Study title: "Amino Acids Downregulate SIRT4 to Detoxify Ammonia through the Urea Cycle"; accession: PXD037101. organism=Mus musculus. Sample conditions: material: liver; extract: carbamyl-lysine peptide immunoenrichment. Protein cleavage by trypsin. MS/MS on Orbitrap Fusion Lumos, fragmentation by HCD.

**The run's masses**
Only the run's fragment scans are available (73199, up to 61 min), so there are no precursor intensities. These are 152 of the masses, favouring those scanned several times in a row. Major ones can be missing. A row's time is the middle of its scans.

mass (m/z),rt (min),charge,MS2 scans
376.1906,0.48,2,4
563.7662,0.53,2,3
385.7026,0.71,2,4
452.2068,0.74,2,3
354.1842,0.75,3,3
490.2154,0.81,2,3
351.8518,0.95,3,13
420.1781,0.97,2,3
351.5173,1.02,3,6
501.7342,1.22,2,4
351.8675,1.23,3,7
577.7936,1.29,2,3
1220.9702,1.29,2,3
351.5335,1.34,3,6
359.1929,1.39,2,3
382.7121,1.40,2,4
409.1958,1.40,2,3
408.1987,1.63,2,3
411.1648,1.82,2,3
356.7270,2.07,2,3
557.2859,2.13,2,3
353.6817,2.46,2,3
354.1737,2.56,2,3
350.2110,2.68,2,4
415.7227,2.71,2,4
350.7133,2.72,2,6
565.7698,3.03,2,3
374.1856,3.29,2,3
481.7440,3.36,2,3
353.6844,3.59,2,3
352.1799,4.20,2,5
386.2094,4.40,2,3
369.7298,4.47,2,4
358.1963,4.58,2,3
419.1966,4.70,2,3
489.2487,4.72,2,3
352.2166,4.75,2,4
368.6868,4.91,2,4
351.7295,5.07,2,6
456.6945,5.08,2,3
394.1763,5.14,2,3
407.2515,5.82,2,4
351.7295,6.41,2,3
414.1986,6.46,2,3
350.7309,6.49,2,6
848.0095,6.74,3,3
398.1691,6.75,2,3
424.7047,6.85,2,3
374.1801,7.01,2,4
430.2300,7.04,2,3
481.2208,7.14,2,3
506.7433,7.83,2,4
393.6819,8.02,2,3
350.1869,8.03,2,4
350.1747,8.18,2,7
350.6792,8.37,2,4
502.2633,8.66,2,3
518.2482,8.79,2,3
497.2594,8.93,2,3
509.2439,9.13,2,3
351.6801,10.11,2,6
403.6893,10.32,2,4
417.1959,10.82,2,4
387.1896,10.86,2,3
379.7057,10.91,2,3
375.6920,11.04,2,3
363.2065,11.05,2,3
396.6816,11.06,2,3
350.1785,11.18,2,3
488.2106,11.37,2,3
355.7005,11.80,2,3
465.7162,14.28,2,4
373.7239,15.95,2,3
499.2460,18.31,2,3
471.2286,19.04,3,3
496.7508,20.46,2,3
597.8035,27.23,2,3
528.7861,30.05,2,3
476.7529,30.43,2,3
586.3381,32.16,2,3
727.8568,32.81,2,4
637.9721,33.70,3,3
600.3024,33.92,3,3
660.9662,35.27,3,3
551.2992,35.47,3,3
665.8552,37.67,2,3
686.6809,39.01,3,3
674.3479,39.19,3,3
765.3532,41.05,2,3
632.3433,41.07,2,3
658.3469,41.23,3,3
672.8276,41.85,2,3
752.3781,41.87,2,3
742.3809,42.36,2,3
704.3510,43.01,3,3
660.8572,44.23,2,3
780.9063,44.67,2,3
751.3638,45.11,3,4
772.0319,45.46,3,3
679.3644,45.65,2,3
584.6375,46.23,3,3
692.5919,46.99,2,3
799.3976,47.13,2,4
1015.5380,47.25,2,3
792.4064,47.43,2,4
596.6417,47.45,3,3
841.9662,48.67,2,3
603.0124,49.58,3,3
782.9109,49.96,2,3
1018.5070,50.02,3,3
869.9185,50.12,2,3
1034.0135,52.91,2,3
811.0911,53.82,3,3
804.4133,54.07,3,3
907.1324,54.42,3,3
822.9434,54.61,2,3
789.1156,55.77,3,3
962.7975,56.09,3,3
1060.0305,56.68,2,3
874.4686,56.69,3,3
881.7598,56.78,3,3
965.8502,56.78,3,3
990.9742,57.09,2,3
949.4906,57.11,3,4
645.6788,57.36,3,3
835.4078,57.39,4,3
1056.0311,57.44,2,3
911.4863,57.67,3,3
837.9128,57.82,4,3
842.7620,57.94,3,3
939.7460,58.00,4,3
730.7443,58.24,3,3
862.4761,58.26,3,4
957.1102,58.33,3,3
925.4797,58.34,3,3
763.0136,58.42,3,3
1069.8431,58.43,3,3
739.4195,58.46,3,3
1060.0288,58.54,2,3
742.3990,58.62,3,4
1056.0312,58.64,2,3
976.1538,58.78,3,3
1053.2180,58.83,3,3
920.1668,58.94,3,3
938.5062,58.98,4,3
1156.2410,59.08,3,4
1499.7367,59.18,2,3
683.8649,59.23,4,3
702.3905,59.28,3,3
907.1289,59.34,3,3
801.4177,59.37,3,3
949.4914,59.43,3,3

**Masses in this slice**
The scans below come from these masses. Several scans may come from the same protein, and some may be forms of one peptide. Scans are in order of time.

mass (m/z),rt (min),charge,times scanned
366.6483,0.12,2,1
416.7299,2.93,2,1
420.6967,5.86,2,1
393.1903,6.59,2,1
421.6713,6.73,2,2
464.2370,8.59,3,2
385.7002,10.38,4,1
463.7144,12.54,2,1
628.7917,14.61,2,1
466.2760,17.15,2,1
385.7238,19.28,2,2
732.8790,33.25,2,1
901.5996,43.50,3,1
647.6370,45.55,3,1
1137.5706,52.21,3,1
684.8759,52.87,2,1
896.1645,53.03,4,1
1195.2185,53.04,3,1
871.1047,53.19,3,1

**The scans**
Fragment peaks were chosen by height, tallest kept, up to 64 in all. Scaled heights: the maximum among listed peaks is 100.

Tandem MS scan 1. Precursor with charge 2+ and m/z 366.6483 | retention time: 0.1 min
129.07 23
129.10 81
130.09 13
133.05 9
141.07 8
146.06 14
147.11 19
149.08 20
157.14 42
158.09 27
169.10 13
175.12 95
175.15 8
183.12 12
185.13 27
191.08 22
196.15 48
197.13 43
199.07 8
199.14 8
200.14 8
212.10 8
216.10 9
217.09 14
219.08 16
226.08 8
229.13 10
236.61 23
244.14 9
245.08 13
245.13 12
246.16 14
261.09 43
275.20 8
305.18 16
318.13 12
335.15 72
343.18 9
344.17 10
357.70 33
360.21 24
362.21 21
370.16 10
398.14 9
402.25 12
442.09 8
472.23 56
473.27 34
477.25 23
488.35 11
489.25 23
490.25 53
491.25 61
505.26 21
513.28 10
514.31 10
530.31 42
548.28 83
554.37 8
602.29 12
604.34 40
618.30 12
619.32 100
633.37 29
Ion assignments: no assignments
Candidates, best first: unassigned

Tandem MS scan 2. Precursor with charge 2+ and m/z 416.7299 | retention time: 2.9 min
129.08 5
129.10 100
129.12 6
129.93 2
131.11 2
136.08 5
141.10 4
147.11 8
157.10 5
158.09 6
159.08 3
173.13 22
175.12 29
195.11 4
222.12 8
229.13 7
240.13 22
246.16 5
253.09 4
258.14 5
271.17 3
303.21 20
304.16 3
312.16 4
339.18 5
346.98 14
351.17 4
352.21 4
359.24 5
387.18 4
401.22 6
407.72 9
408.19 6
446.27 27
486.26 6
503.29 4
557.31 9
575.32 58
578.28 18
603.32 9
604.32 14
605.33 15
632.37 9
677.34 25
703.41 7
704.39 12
Ion assignments: 175.12 [y1 +R], 246.16 [y2 +A], 359.24 [y3 +I], 446.27 [y4 +S], 575.32 [y5 +E], 703.41 [y6 +K], 352.21 [y6(2+)], 258.14 [b2 +EK], 387.18 [b3 +E], 158.09 [y1-NH3], 229.13 [y2-NH3], 557.31 [y5-H2O], 240.13 [b2-H2O], 407.72 [p-H2O(2+)]
Candidates, best first:
* EKESIAR: strong

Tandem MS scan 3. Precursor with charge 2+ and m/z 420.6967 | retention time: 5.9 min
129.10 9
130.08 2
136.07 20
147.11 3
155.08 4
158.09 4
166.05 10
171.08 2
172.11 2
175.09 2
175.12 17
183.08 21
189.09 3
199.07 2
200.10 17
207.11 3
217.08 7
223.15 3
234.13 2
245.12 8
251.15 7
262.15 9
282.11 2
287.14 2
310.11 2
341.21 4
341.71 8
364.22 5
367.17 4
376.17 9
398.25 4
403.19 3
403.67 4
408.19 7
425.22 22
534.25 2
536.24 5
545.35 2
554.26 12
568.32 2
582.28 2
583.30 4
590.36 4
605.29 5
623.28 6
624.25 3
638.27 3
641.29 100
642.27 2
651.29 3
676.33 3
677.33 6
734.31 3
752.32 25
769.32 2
Ion assignments: 175.12 [y1 +R], 262.15 [y2 +S], 425.22 [y3 +Y], 554.26 [y4 +E], 641.29 [y5 +S], 200.10 [b2 +AQ], 287.14 [b3 +S], 158.09 [y1-NH3], 245.12 [y2-NH3], 408.19 [y3-NH3], 536.24 [y4-H2O], 623.28 [y5-H2O], 752.32 [y6-NH3], 376.17 [y6-H2O(2+)], 183.08 [b2-NH3], 172.11 [a2], 189.09 [int SE-CO], 199.07 [int SE-H2O], 217.08 [int SE], 136.07 [imm(Y)]
Candidates, best first:
* AQSEYSR: very strong
Protein: Spectrin beta chain (Sptbn2, Q68FG2)

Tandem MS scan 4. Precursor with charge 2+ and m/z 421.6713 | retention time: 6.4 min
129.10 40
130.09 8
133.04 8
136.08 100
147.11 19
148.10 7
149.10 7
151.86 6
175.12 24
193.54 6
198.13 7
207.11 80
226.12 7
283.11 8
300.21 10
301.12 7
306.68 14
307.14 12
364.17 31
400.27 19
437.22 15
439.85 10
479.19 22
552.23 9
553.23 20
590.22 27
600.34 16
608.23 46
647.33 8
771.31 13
Ion assignments: 147.11 [y1 +K], 307.14 [y2 +C(cam)], 364.17 [y3 +G], 479.19 [y4 +D], 608.23 [y5 +E], 771.31 [y6 +Y], 129.10 [y1-H2O], 130.09 [y1-NH3], 590.22 [y5-H2O], 207.11 [a2], 133.04 [imm(C(cam))], 136.08 [imm(Y)]
Candidates, best first:
* AYEDGC(cam)K: very strong
Protein: Stress-induced-phosphoprotein 1 (Stip1, Q60864)

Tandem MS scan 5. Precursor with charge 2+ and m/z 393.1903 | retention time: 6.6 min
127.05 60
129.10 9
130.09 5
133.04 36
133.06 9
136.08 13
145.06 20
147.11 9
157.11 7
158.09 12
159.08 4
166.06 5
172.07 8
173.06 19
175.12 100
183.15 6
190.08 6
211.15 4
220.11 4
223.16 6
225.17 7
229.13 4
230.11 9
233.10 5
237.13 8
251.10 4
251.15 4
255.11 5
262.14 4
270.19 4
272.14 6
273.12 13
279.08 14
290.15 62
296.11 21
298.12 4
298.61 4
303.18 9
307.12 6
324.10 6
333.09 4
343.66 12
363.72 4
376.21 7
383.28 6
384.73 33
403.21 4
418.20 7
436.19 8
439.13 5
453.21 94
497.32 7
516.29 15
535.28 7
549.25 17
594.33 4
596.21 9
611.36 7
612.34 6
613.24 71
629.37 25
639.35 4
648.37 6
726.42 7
Ion assignments: 175.12 [y1 +R], 303.18 [y3 +GA], 418.20 [y4 +D], 549.25 [y5 +M], 343.66 [y6(2+) +H], 237.13 [b2 +VH], 157.11 [y1-H2O], 158.09 [y1-NH3], 229.13 [y2-NH3], 233.10 [b4-H2O(2+)]
Candidates, best first:
* VHMDGAR: strong
Protein: L-threonine aldolase (Tha1, Q6XPS7)

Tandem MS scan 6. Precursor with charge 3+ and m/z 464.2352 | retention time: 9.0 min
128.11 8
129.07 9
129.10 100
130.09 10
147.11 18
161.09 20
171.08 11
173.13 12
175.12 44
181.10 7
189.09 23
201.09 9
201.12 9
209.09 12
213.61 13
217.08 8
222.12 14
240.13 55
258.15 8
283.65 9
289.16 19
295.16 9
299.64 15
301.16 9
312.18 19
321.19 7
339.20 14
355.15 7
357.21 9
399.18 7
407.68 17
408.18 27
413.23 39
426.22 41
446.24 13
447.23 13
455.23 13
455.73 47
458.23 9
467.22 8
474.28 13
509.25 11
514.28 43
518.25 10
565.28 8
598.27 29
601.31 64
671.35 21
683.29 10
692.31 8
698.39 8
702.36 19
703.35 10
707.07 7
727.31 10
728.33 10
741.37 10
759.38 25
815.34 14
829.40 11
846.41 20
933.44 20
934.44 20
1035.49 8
Ion assignments: 175.12 [y1 +R], 312.18 [y2 +H], 413.23 [y3 +T], 514.28 [y4 +T], 601.31 [y5 +S], 301.16 [y5(2+)], 702.36 [y6 +T], 759.38 [y7 +G], 846.41 [y8 +S], 933.44 [y9 +S], 467.22 [y9(2+)], 258.15 [b2 +EK], 357.21 [b3 +V], 295.16 [y2-NH3], 741.37 [y7-H2O], 240.13 [b2-H2O], 339.20 [b3-H2O], 458.23 [p-H2O(3+)], 934.44 [y9 13C]
Candidates, best first:
* EKVTSSGTSTTHR: very strong
Protein: Fibrinogen alpha chain (Fga, E9PV24)

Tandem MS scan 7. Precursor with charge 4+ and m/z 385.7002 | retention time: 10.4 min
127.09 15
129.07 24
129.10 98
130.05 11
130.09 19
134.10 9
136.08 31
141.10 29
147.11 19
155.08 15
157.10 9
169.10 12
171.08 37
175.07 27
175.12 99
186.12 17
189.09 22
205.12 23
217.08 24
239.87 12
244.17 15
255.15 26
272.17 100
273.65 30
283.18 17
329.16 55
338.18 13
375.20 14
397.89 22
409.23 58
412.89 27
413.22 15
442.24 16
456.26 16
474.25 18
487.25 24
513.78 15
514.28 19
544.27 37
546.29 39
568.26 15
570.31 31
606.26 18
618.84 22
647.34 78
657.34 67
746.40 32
Ion assignments: 175.12 [y1 +R], 272.17 [y2 +P], 409.23 [y3 +H], 205.12 [y3(2+)], 546.29 [y4 +H], 273.65 [y4(2+)], 647.34 [y5 +T], 746.40 [y6 +V], 442.24 [y7(2+) +H], 570.31 [y9(2+) +K(cam)A], 618.84 [y10(2+) +P], 412.89 [y10(3+)], 217.08 [b2 +TD], 329.16 [b6(2+)], 255.15 [y2-NH3], 189.09 [a2], 283.18 [int PK(cam)], 338.18 [int HVT]
Candidates, best first:
* TDSPK(cam)AHVTHHPR: moderate
Protein: H-2 class I histocompatibility antigen, D-B alpha chain (H2-D1, P01899) (or a close relative), if the peptide is right

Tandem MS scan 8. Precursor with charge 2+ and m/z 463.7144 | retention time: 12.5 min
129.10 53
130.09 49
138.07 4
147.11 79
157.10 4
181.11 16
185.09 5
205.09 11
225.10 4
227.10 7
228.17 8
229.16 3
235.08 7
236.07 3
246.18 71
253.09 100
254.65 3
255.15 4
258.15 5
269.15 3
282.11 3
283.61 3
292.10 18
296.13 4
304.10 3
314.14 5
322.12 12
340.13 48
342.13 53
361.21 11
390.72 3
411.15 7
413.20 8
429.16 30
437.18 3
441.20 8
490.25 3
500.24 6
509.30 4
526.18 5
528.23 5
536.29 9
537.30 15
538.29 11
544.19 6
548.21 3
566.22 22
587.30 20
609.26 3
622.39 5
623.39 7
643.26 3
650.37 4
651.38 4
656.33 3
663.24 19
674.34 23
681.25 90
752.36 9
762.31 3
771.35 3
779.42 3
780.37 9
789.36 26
Ion assignments: 147.11 [y1 +K], 246.18 [y2 +V], 361.21 [y3 +D], 490.25 [y4 +E], 587.30 [y5 +P], 674.34 [y6 +S], 789.36 [y7 +D], 253.09 [b2 +HD], 340.13 [b3 +S], 437.18 [b4 +P], 566.22 [b5 +E], 283.61 [b5(2+)], 681.25 [b6 +D], 129.10 [y1-H2O], 130.09 [y1-NH3], 228.17 [y2-H2O], 229.16 [y2-NH3], 656.33 [y6-H2O], 771.35 [y7-H2O], 235.08 [b2-H2O], 322.12 [b3-H2O], 548.21 [b5-H2O], 663.24 [b6-H2O], 762.31 [b7-H2O], 225.10 [a2], 157.10 [int SP-CO], 185.09 [int SP], 227.10 [int PE], 296.13 [int SPE-H2O], 314.14 [int SPE], 342.13 [int PED], 429.16 [int DSPE], 441.20 [int PEDV]
Candidates, best first:
* HDSPEDVK: very strong
Protein: Stress-induced-phosphoprotein 1 (Stip1, Q60864)

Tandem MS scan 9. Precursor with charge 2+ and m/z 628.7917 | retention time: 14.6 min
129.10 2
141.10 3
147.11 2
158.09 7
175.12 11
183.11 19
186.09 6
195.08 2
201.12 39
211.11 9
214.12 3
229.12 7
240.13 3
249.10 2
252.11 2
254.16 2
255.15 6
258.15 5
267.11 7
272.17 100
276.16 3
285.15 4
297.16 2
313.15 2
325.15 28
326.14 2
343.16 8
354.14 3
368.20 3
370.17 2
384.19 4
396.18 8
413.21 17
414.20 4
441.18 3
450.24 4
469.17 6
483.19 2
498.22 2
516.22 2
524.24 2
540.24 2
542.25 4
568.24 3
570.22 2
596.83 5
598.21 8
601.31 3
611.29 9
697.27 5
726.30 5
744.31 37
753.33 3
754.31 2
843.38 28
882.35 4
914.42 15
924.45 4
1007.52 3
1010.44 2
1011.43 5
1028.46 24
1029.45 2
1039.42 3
Ion assignments: 147.11 [y1 +K], 276.16 [y2 +E], 413.21 [y3 +H], 542.25 [y4 +E], 744.31 [y6 +DS], 843.38 [y7 +V], 914.42 [y8 +A], 1028.46 [y9 +N], 229.12 [b2 +EV], 343.16 [b3 +N], 414.20 [b4 +A], 129.10 [y1-H2O], 258.15 [y2-H2O], 524.24 [y4-H2O], 726.30 [y6-H2O], 1010.44 [y9-H2O], 1011.43 [y9-NH3], 211.11 [b2-H2O], 325.15 [b3-H2O], 326.14 [b3-NH3], 396.18 [b4-H2O], 201.12 [a2], 158.09 [int NA-CO], 186.09 [int NA], 214.12 [int VN], 267.11 [int EH], 285.15 [int VNA], 354.14 [int SEH]
Candidates, best first:
* EVNAVDSEHEK: very strong
Protein: Insulin-degrading enzyme (Ide, Q9JHR7)

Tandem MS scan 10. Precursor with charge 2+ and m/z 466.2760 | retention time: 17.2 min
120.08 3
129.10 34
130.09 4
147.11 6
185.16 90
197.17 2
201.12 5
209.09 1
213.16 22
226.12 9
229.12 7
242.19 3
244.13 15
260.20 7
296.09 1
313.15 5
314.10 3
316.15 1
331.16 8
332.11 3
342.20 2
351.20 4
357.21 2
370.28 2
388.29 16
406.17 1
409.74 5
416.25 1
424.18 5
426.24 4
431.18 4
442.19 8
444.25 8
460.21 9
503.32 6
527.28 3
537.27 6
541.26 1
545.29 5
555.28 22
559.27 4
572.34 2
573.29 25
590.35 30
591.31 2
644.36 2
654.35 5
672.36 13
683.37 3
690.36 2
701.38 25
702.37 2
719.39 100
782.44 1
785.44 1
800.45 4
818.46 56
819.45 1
Ion assignments: 147.11 [y1 +K], 260.20 [y2 +L], 388.29 [y3 +K], 503.32 [y4 +D], 590.35 [y5 +S], 719.39 [y6 +E], 818.46 [y7 +V], 409.74 [y7(2+)], 213.16 [b2 +IV], 342.20 [b3 +E], 672.36 [b6 +SDK], 785.44 [b7 +L], 129.10 [y1-H2O], 130.09 [y1-NH3], 242.19 [y2-H2O], 370.28 [y3-H2O], 572.34 [y5-H2O], 701.38 [y6-H2O], 702.37 [y6-NH3], 351.20 [y6-H2O(2+)], 800.45 [y7-H2O], 654.35 [b6-H2O], 185.16 [a2], 644.36 [a6], 201.12 [int VE-CO], 229.12 [int VE], 244.13 [int DK], 313.15 [int SDK-H2O], 314.10 [int ESD-H2O], 316.15 [int VES], 331.16 [int SDK], 332.11 [int ESD], 357.21 [int DKL], 431.18 [int VESD], 444.25 [int SDKL], 460.21 [int ESDK]
Candidates, best first:
* IVESDKLK: very strong
Protein: Alpha-methylacyl-CoA racemase (Amacr, O09174)

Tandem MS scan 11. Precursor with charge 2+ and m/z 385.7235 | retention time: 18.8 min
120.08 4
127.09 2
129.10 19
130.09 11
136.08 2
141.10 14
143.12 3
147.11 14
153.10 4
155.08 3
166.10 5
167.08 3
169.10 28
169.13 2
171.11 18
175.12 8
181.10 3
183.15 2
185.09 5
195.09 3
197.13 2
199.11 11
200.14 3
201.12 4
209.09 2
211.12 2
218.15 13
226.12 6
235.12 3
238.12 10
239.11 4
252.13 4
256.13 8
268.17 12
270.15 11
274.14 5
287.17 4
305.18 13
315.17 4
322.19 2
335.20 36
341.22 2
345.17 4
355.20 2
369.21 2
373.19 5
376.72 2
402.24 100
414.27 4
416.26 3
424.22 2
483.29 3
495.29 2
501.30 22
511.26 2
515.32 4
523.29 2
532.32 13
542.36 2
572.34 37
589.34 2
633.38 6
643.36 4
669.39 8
Ion assignments: 147.11 [y1 +K], 218.15 [y2 +A], 305.18 [y3 +S], 402.24 [y4 +P], 501.30 [y5 +V], 572.34 [y6 +A], 669.39 [y7 +P], 335.20 [y7(2+)], 199.11 [b2 +TP], 270.15 [b3 +A], 369.21 [b4 +V], 129.10 [y1-H2O], 130.09 [y1-NH3], 200.14 [y2-H2O], 201.12 [y2-NH3], 287.17 [y3-H2O], 483.29 [y5-H2O], 181.10 [b2-H2O], 252.13 [b3-H2O], 171.11 [a2], 341.22 [a4], 376.72 [p-H2O(2+)], 141.10 [int PA-CO], 169.10 [int PA], 185.09 [int PS], 197.13 [int VP], 238.12 [int PSA-H2O], 256.13 [int PSA], 268.17 [int PAV], 355.20 [int AVPS], 523.29 [int PAVPSA]
Candidates, best first:
* TPAVPSAK: very strong
Protein: Alpha-methylacyl-CoA racemase (Amacr, O09174)

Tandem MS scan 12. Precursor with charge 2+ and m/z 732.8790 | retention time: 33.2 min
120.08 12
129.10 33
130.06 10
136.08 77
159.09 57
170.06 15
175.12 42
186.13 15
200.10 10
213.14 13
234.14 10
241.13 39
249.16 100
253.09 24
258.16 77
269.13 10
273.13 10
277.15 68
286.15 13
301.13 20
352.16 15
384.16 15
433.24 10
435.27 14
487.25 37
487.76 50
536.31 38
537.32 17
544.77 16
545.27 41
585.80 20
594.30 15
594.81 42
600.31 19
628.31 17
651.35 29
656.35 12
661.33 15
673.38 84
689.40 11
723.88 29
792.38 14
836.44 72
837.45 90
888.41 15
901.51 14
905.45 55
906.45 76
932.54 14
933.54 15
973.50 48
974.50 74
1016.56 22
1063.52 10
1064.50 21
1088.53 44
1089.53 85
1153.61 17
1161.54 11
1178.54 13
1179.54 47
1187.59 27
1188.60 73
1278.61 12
Ion assignments: 175.12 [y1 +R], 435.27 [y3 +FL], 673.38 [y5 +HT], 836.44 [y6 +Y], 973.50 [y7 +H], 487.25 [y7(2+)], 1088.53 [y8 +D], 544.77 [y8(2+)], 1187.59 [y9 +V], 594.30 [y9(2+)], 277.15 [b2 +YL], 628.31 [b5 +VDH], 656.35 [y5-NH3], 249.16 [a2], 600.31 [a5], 352.16 [int VDH], 120.08 [imm(F)], 136.08 [imm(Y)], 545.27 [y8(2+) 13C], 594.81 [y9(2+) 13C], 837.45 [y6 13C], 974.50 [y7 13C], 1089.53 [y8 13C], 1188.60 [y9 13C]
Candidates, best first:
* YLVDHYHTFLR via the M+1 peak: very strong
Protein: Transmembrane protein 254 (Tmem254, P0DN89)

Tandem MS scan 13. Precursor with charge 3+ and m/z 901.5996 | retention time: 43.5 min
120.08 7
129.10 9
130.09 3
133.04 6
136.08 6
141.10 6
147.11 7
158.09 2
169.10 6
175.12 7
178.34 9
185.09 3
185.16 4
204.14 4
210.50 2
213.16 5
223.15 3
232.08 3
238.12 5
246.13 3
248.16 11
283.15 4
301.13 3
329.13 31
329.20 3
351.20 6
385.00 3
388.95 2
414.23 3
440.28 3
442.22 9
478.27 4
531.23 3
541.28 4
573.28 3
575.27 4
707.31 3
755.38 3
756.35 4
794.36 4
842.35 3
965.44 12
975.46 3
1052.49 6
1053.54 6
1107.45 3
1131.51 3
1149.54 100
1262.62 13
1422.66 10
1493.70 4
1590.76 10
Ion assignments: no assignments
Candidates, best first: unidentified

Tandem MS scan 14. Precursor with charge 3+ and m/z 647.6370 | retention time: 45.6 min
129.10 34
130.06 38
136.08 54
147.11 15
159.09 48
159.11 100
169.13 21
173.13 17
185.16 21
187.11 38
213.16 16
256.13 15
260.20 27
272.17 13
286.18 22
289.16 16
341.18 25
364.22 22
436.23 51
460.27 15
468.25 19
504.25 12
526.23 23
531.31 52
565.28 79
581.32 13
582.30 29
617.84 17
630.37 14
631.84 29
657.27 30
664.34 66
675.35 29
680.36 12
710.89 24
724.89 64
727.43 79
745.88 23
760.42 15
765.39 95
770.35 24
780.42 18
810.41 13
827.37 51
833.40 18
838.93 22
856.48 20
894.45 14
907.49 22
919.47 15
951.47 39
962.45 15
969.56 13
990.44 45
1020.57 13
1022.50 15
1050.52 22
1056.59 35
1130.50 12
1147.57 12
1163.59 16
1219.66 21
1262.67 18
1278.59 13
Ion assignments: 289.16 [y3 +GGR], 436.23 [y4 +F], 565.28 [y5 +E], 664.34 [y6 +V], 765.39 [y7 +T], 951.47 [y8 +W], 526.23 [b5], 657.27 [b6 +M], 770.35 [b7 +I], 827.37 [b8 +G], 990.44 [b9 +Y], 962.45 [a9], 136.08 [imm(Y)], 159.09 [imm(W)]
Candidates, best first:
* TAHSEMIGYWTVEFGGR: very strong
Protein: Protein NipSnap homolog 3B (Nipsnap3b, Q9CQE1)

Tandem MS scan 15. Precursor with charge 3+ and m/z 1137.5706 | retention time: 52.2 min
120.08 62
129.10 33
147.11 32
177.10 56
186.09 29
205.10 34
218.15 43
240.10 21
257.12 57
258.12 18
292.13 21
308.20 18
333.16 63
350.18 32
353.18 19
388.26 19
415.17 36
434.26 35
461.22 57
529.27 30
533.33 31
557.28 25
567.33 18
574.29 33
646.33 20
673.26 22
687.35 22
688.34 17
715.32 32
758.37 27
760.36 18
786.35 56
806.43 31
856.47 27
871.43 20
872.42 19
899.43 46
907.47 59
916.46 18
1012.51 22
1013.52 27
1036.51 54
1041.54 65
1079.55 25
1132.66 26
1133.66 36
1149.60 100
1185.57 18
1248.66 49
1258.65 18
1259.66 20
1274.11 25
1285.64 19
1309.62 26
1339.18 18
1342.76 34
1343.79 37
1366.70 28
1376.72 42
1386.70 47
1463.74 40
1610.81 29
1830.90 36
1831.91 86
Ion assignments: 147.11 [y1 +K], 434.26 [y4 +STV], 533.33 [y5 +V], 806.43 [y8 +GTD], 907.47 [y9 +T], 1036.51 [y10 +E], 1149.60 [y11 +L], 1248.66 [y12 +V], 1376.72 [y14 +GA], 1463.74 [y15 +S], 1610.81 [y16 +F], 1185.57 [y23(2+)], 1339.18 [y26(2+) +PPL], 186.09 [b2 +GQ], 1041.54 [b9], 1285.64 [b11 +PF], 1386.70 [b12 +T], 129.10 [y1-H2O], 308.20 [int PPL], 415.17 [int PGME], 120.08 [imm(F)]
Candidates, best first:
* GQYQEKPPLPFTPGMEFSGAVLETGTDVSTVK: very strong
Protein: Quinone oxidoreductase-like protein 2 (Cryzl2, Q3UNZ8)

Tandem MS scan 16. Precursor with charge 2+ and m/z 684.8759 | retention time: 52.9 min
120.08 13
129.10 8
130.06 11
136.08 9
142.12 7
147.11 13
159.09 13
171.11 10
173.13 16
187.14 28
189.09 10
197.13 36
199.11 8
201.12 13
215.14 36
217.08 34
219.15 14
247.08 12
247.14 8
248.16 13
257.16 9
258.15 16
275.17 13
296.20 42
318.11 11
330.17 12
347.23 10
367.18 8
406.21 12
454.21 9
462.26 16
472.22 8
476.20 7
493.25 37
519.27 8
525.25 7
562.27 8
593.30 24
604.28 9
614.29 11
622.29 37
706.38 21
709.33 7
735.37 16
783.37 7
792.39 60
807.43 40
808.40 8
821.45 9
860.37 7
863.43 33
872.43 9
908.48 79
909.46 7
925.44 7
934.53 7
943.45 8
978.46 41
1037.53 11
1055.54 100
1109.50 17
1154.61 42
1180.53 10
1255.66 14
Ion assignments: 147.11 [y1 +K], 248.16 [y2 +T], 347.23 [y3 +V], 462.26 [y4 +D], 593.30 [y5 +M], 706.38 [y6 +L], 807.43 [y7 +T], 908.48 [y8 +T], 1055.54 [y9 +F], 1154.61 [y10 +V], 1255.66 [y11 +T], 215.14 [b2 +LT], 129.10 [y1-H2O], 1037.53 [y9-H2O], 519.27 [y9-H2O(2+)], 197.13 [b2-H2O], 296.20 [b3-H2O], 187.14 [a2], 173.13 [int TV-CO], 201.12 [int TV], 219.15 [int VF-CO], 247.08 [int MD], 247.14 [int VF], 120.08 [imm(F)]
Candidates, best first:
* LTVFTTLMDVTK: very strong
Protein: Acid ceramidase (Asah1, Q9WV54)

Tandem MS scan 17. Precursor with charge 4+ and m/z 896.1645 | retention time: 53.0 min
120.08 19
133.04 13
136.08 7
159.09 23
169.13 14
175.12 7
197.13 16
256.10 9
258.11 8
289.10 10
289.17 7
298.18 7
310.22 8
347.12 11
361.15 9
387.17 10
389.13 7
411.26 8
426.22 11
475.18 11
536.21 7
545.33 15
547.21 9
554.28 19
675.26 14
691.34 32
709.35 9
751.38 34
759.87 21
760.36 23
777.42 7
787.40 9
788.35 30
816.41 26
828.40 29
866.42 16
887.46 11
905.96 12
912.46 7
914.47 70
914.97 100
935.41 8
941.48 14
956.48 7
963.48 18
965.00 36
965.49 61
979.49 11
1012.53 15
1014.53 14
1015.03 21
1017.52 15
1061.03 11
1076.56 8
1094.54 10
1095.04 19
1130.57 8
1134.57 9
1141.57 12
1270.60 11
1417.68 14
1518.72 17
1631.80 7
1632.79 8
Ion assignments: 175.12 [y1 +R], 289.17 [y2 +N], 426.22 [y3 +H], 554.28 [y4 +Q], 691.34 [y5 +H], 828.40 [y6 +H], 941.48 [y7 +L], 1012.53 [y8 +A], 1141.57 [y9 +E], 1270.60 [y10 +E], 1417.68 [y11 +F], 709.35 [y11(2+)], 1518.72 [y12 +T], 759.87 [y12(2+)], 1631.80 [y13 +L], 816.41 [y13(2+)], 914.47 [y15(2+) +PV], 965.00 [y16(2+) +T], 1014.53 [y17(2+) +V], 1094.54 [y18(2+) +C(cam)], 387.17 [b3 +AEW], 675.26 [b5 +C(cam)Q], 788.35 [b6 +I], 935.41 [b7 +F], 905.96 [y15-NH3(2+)], 956.48 [y16-NH3(2+)], 169.13 [int PV-CO], 197.13 [int PV], 289.10 [int C(cam)Q], 298.18 [int VTP], 310.22 [int PVL], 347.12 [int WC(cam)], 361.15 [int C(cam)VT], 389.13 [int DGTD], 411.26 [int TPVL], 475.18 [int WC(cam)Q], 120.08 [imm(F)], 133.04 [imm(C(cam))], 159.09 [imm(W)], 760.36 [y12(2+) 13C], 914.97 [y15(2+) 13C], 965.49 [y16(2+) 13C], 1015.03 [y17(2+) 13C], 1095.04 [y18(2+) 13C], 1632.79 [y13 13C]
Candidates, best first:
* AEWC(cam)QIFDGTDAC(cam)VTPVLTFEEALHHQHNR: very strong
Protein: Alpha-methylacyl-CoA racemase (Amacr, O09174)

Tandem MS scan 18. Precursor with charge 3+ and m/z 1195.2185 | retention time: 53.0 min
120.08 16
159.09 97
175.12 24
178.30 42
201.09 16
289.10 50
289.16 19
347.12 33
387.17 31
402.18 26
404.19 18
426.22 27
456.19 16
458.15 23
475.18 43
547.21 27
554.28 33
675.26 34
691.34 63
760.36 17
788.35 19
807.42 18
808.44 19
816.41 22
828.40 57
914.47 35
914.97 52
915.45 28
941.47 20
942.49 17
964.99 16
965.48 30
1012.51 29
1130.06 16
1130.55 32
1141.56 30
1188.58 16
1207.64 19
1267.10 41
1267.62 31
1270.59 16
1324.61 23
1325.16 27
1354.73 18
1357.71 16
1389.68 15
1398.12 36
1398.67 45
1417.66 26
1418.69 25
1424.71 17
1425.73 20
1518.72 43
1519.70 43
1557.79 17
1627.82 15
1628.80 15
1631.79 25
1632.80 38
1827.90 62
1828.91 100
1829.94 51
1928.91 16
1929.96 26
Ion assignments: 175.12 [y1 +R], 289.16 [y2 +N], 426.22 [y3 +H], 554.28 [y4 +Q], 691.34 [y5 +H], 828.40 [y6 +H], 941.47 [y7 +L], 1012.51 [y8 +A], 1141.56 [y9 +E], 1270.59 [y10 +E], 1417.66 [y11 +F], 1518.72 [y12 +T], 1631.79 [y13 +L], 816.41 [y13(2+)], 1827.90 [y15 +PV], 914.47 [y15(2+)], 964.99 [y16(2+) +T], 1130.06 [y19(2+) +AC(cam)V], 201.09 [b2 +AE], 387.17 [b3 +W], 547.21 [b4 +C(cam)], 675.26 [b5 +Q], 788.35 [b6 +I], 289.10 [int C(cam)Q], 347.12 [int WC(cam)], 402.18 [int C(cam)QI], 475.18 [int WC(cam)Q], 120.08 [imm(F)], 159.09 [imm(W)], 914.97 [y15(2+) 13C], 1130.55 [y19(2+) 13C], 1632.80 [y13 13C], 1828.91 [y15 13C]
Candidates, best first:
* AEWC(cam)QIFDGTDAC(cam)VTPVLTFEEALHHQHNR via the M+2 peak: very strong
Protein: Alpha-methylacyl-CoA racemase (Amacr, O09174)

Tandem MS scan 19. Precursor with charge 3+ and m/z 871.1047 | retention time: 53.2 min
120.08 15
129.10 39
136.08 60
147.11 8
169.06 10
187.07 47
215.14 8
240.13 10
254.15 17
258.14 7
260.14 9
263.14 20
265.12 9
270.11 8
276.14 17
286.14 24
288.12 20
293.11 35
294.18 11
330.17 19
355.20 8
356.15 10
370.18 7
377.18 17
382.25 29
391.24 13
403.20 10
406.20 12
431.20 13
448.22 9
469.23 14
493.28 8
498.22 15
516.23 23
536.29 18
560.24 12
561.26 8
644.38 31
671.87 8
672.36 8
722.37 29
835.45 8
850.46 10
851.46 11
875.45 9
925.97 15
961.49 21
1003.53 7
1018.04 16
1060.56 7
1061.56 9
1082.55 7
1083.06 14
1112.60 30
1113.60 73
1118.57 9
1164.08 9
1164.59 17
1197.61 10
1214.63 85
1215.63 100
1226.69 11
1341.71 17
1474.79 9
Ion assignments: 147.11 [y1 +K], 294.18 [y2 +F], 240.13 [y4(2+) +NA], 536.29 [y5 +G], 722.37 [y6 +W], 835.45 [y7 +L], 1003.53 [y9 +PA], 1060.56 [y10 +G], 1214.63 [y12 +PG], 671.87 [y13(2+) +K], 187.07 [b2 +EG], 286.14 [b3 +V], 129.10 [y1-H2O], 1197.61 [y12-NH3], 169.06 [b2-H2O], 431.20 [b4-H2O], 560.24 [b5-H2O], 258.14 [a3], 377.18 [int TFQ], 406.20 [int YEL], 448.22 [int ATFQ], 493.28 [int PGGPAL], 120.08 [imm(F)], 136.08 [imm(Y)], 1215.63 [y12 13C]
Candidates, best first:
* EGVYELATFQMKPGGPALWGNAFK: very strong
Protein: Protein NipSnap homolog 3B (Nipsnap3b, Q9CQE1)

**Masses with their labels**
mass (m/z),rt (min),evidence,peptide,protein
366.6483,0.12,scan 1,unknown,-
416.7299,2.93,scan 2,EKESIAR,-
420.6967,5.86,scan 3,AQSEYSR,Sptbn2
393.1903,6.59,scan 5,VHMDGAR,Tha1
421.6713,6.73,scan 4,AYEDGC(cam)K,Stip1
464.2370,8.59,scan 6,EKVTSSGTSTTHR,Fga
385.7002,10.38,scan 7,TDSPK(cam)AHVTHHPR (uncertain),"H2-D1 (or a close relative), if the peptide is right"
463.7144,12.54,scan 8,HDSPEDVK,Stip1
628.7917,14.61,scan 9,EVNAVDSEHEK,Ide
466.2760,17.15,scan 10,IVESDKLK,Amacr
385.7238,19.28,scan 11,TPAVPSAK,Amacr
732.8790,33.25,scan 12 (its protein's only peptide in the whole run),YLVDHYHTFLR via the M+1 peak,Tmem254 (rests on one peptide)
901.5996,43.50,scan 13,unknown,-
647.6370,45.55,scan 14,TAHSEMIGYWTVEFGGR,Nipsnap3b
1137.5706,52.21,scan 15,GQYQEKPPLPFTPGMEFSGAVLETGTDVSTVK,Cryzl2
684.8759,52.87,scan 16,LTVFTTLMDVTK,Asah1
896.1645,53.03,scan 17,AEWC(cam)QIFDGTDAC(cam)VTPVLTFEEALHHQHNR,Amacr
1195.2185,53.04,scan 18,AEWC(cam)QIFDGTDAC(cam)VTPVLTFEEALHHQHNR via the M+2 peak,Amacr
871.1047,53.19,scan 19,EGVYELATFQMKPGGPALWGNAFK,Nipsnap3b

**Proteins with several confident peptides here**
- Scans 4 and 8: 2 peptides of Stress-induced-phosphoprotein 1 (Stip1, Q60864). These scans cover residues 57-63 and 479-486 of its 543 residues.
- Scans 10, 11, 17 and 18: 3 peptides of Alpha-methylacyl-CoA racemase (Amacr, O09174). These scans cover residues 280-309, 333-340 and 371-378 of its 381 residues.
- Scans 14 and 19: 2 peptides of Protein NipSnap homolog 3B (Nipsnap3b, Q9CQE1). These scans cover residues 64-80 and 143-166 of its 247 residues.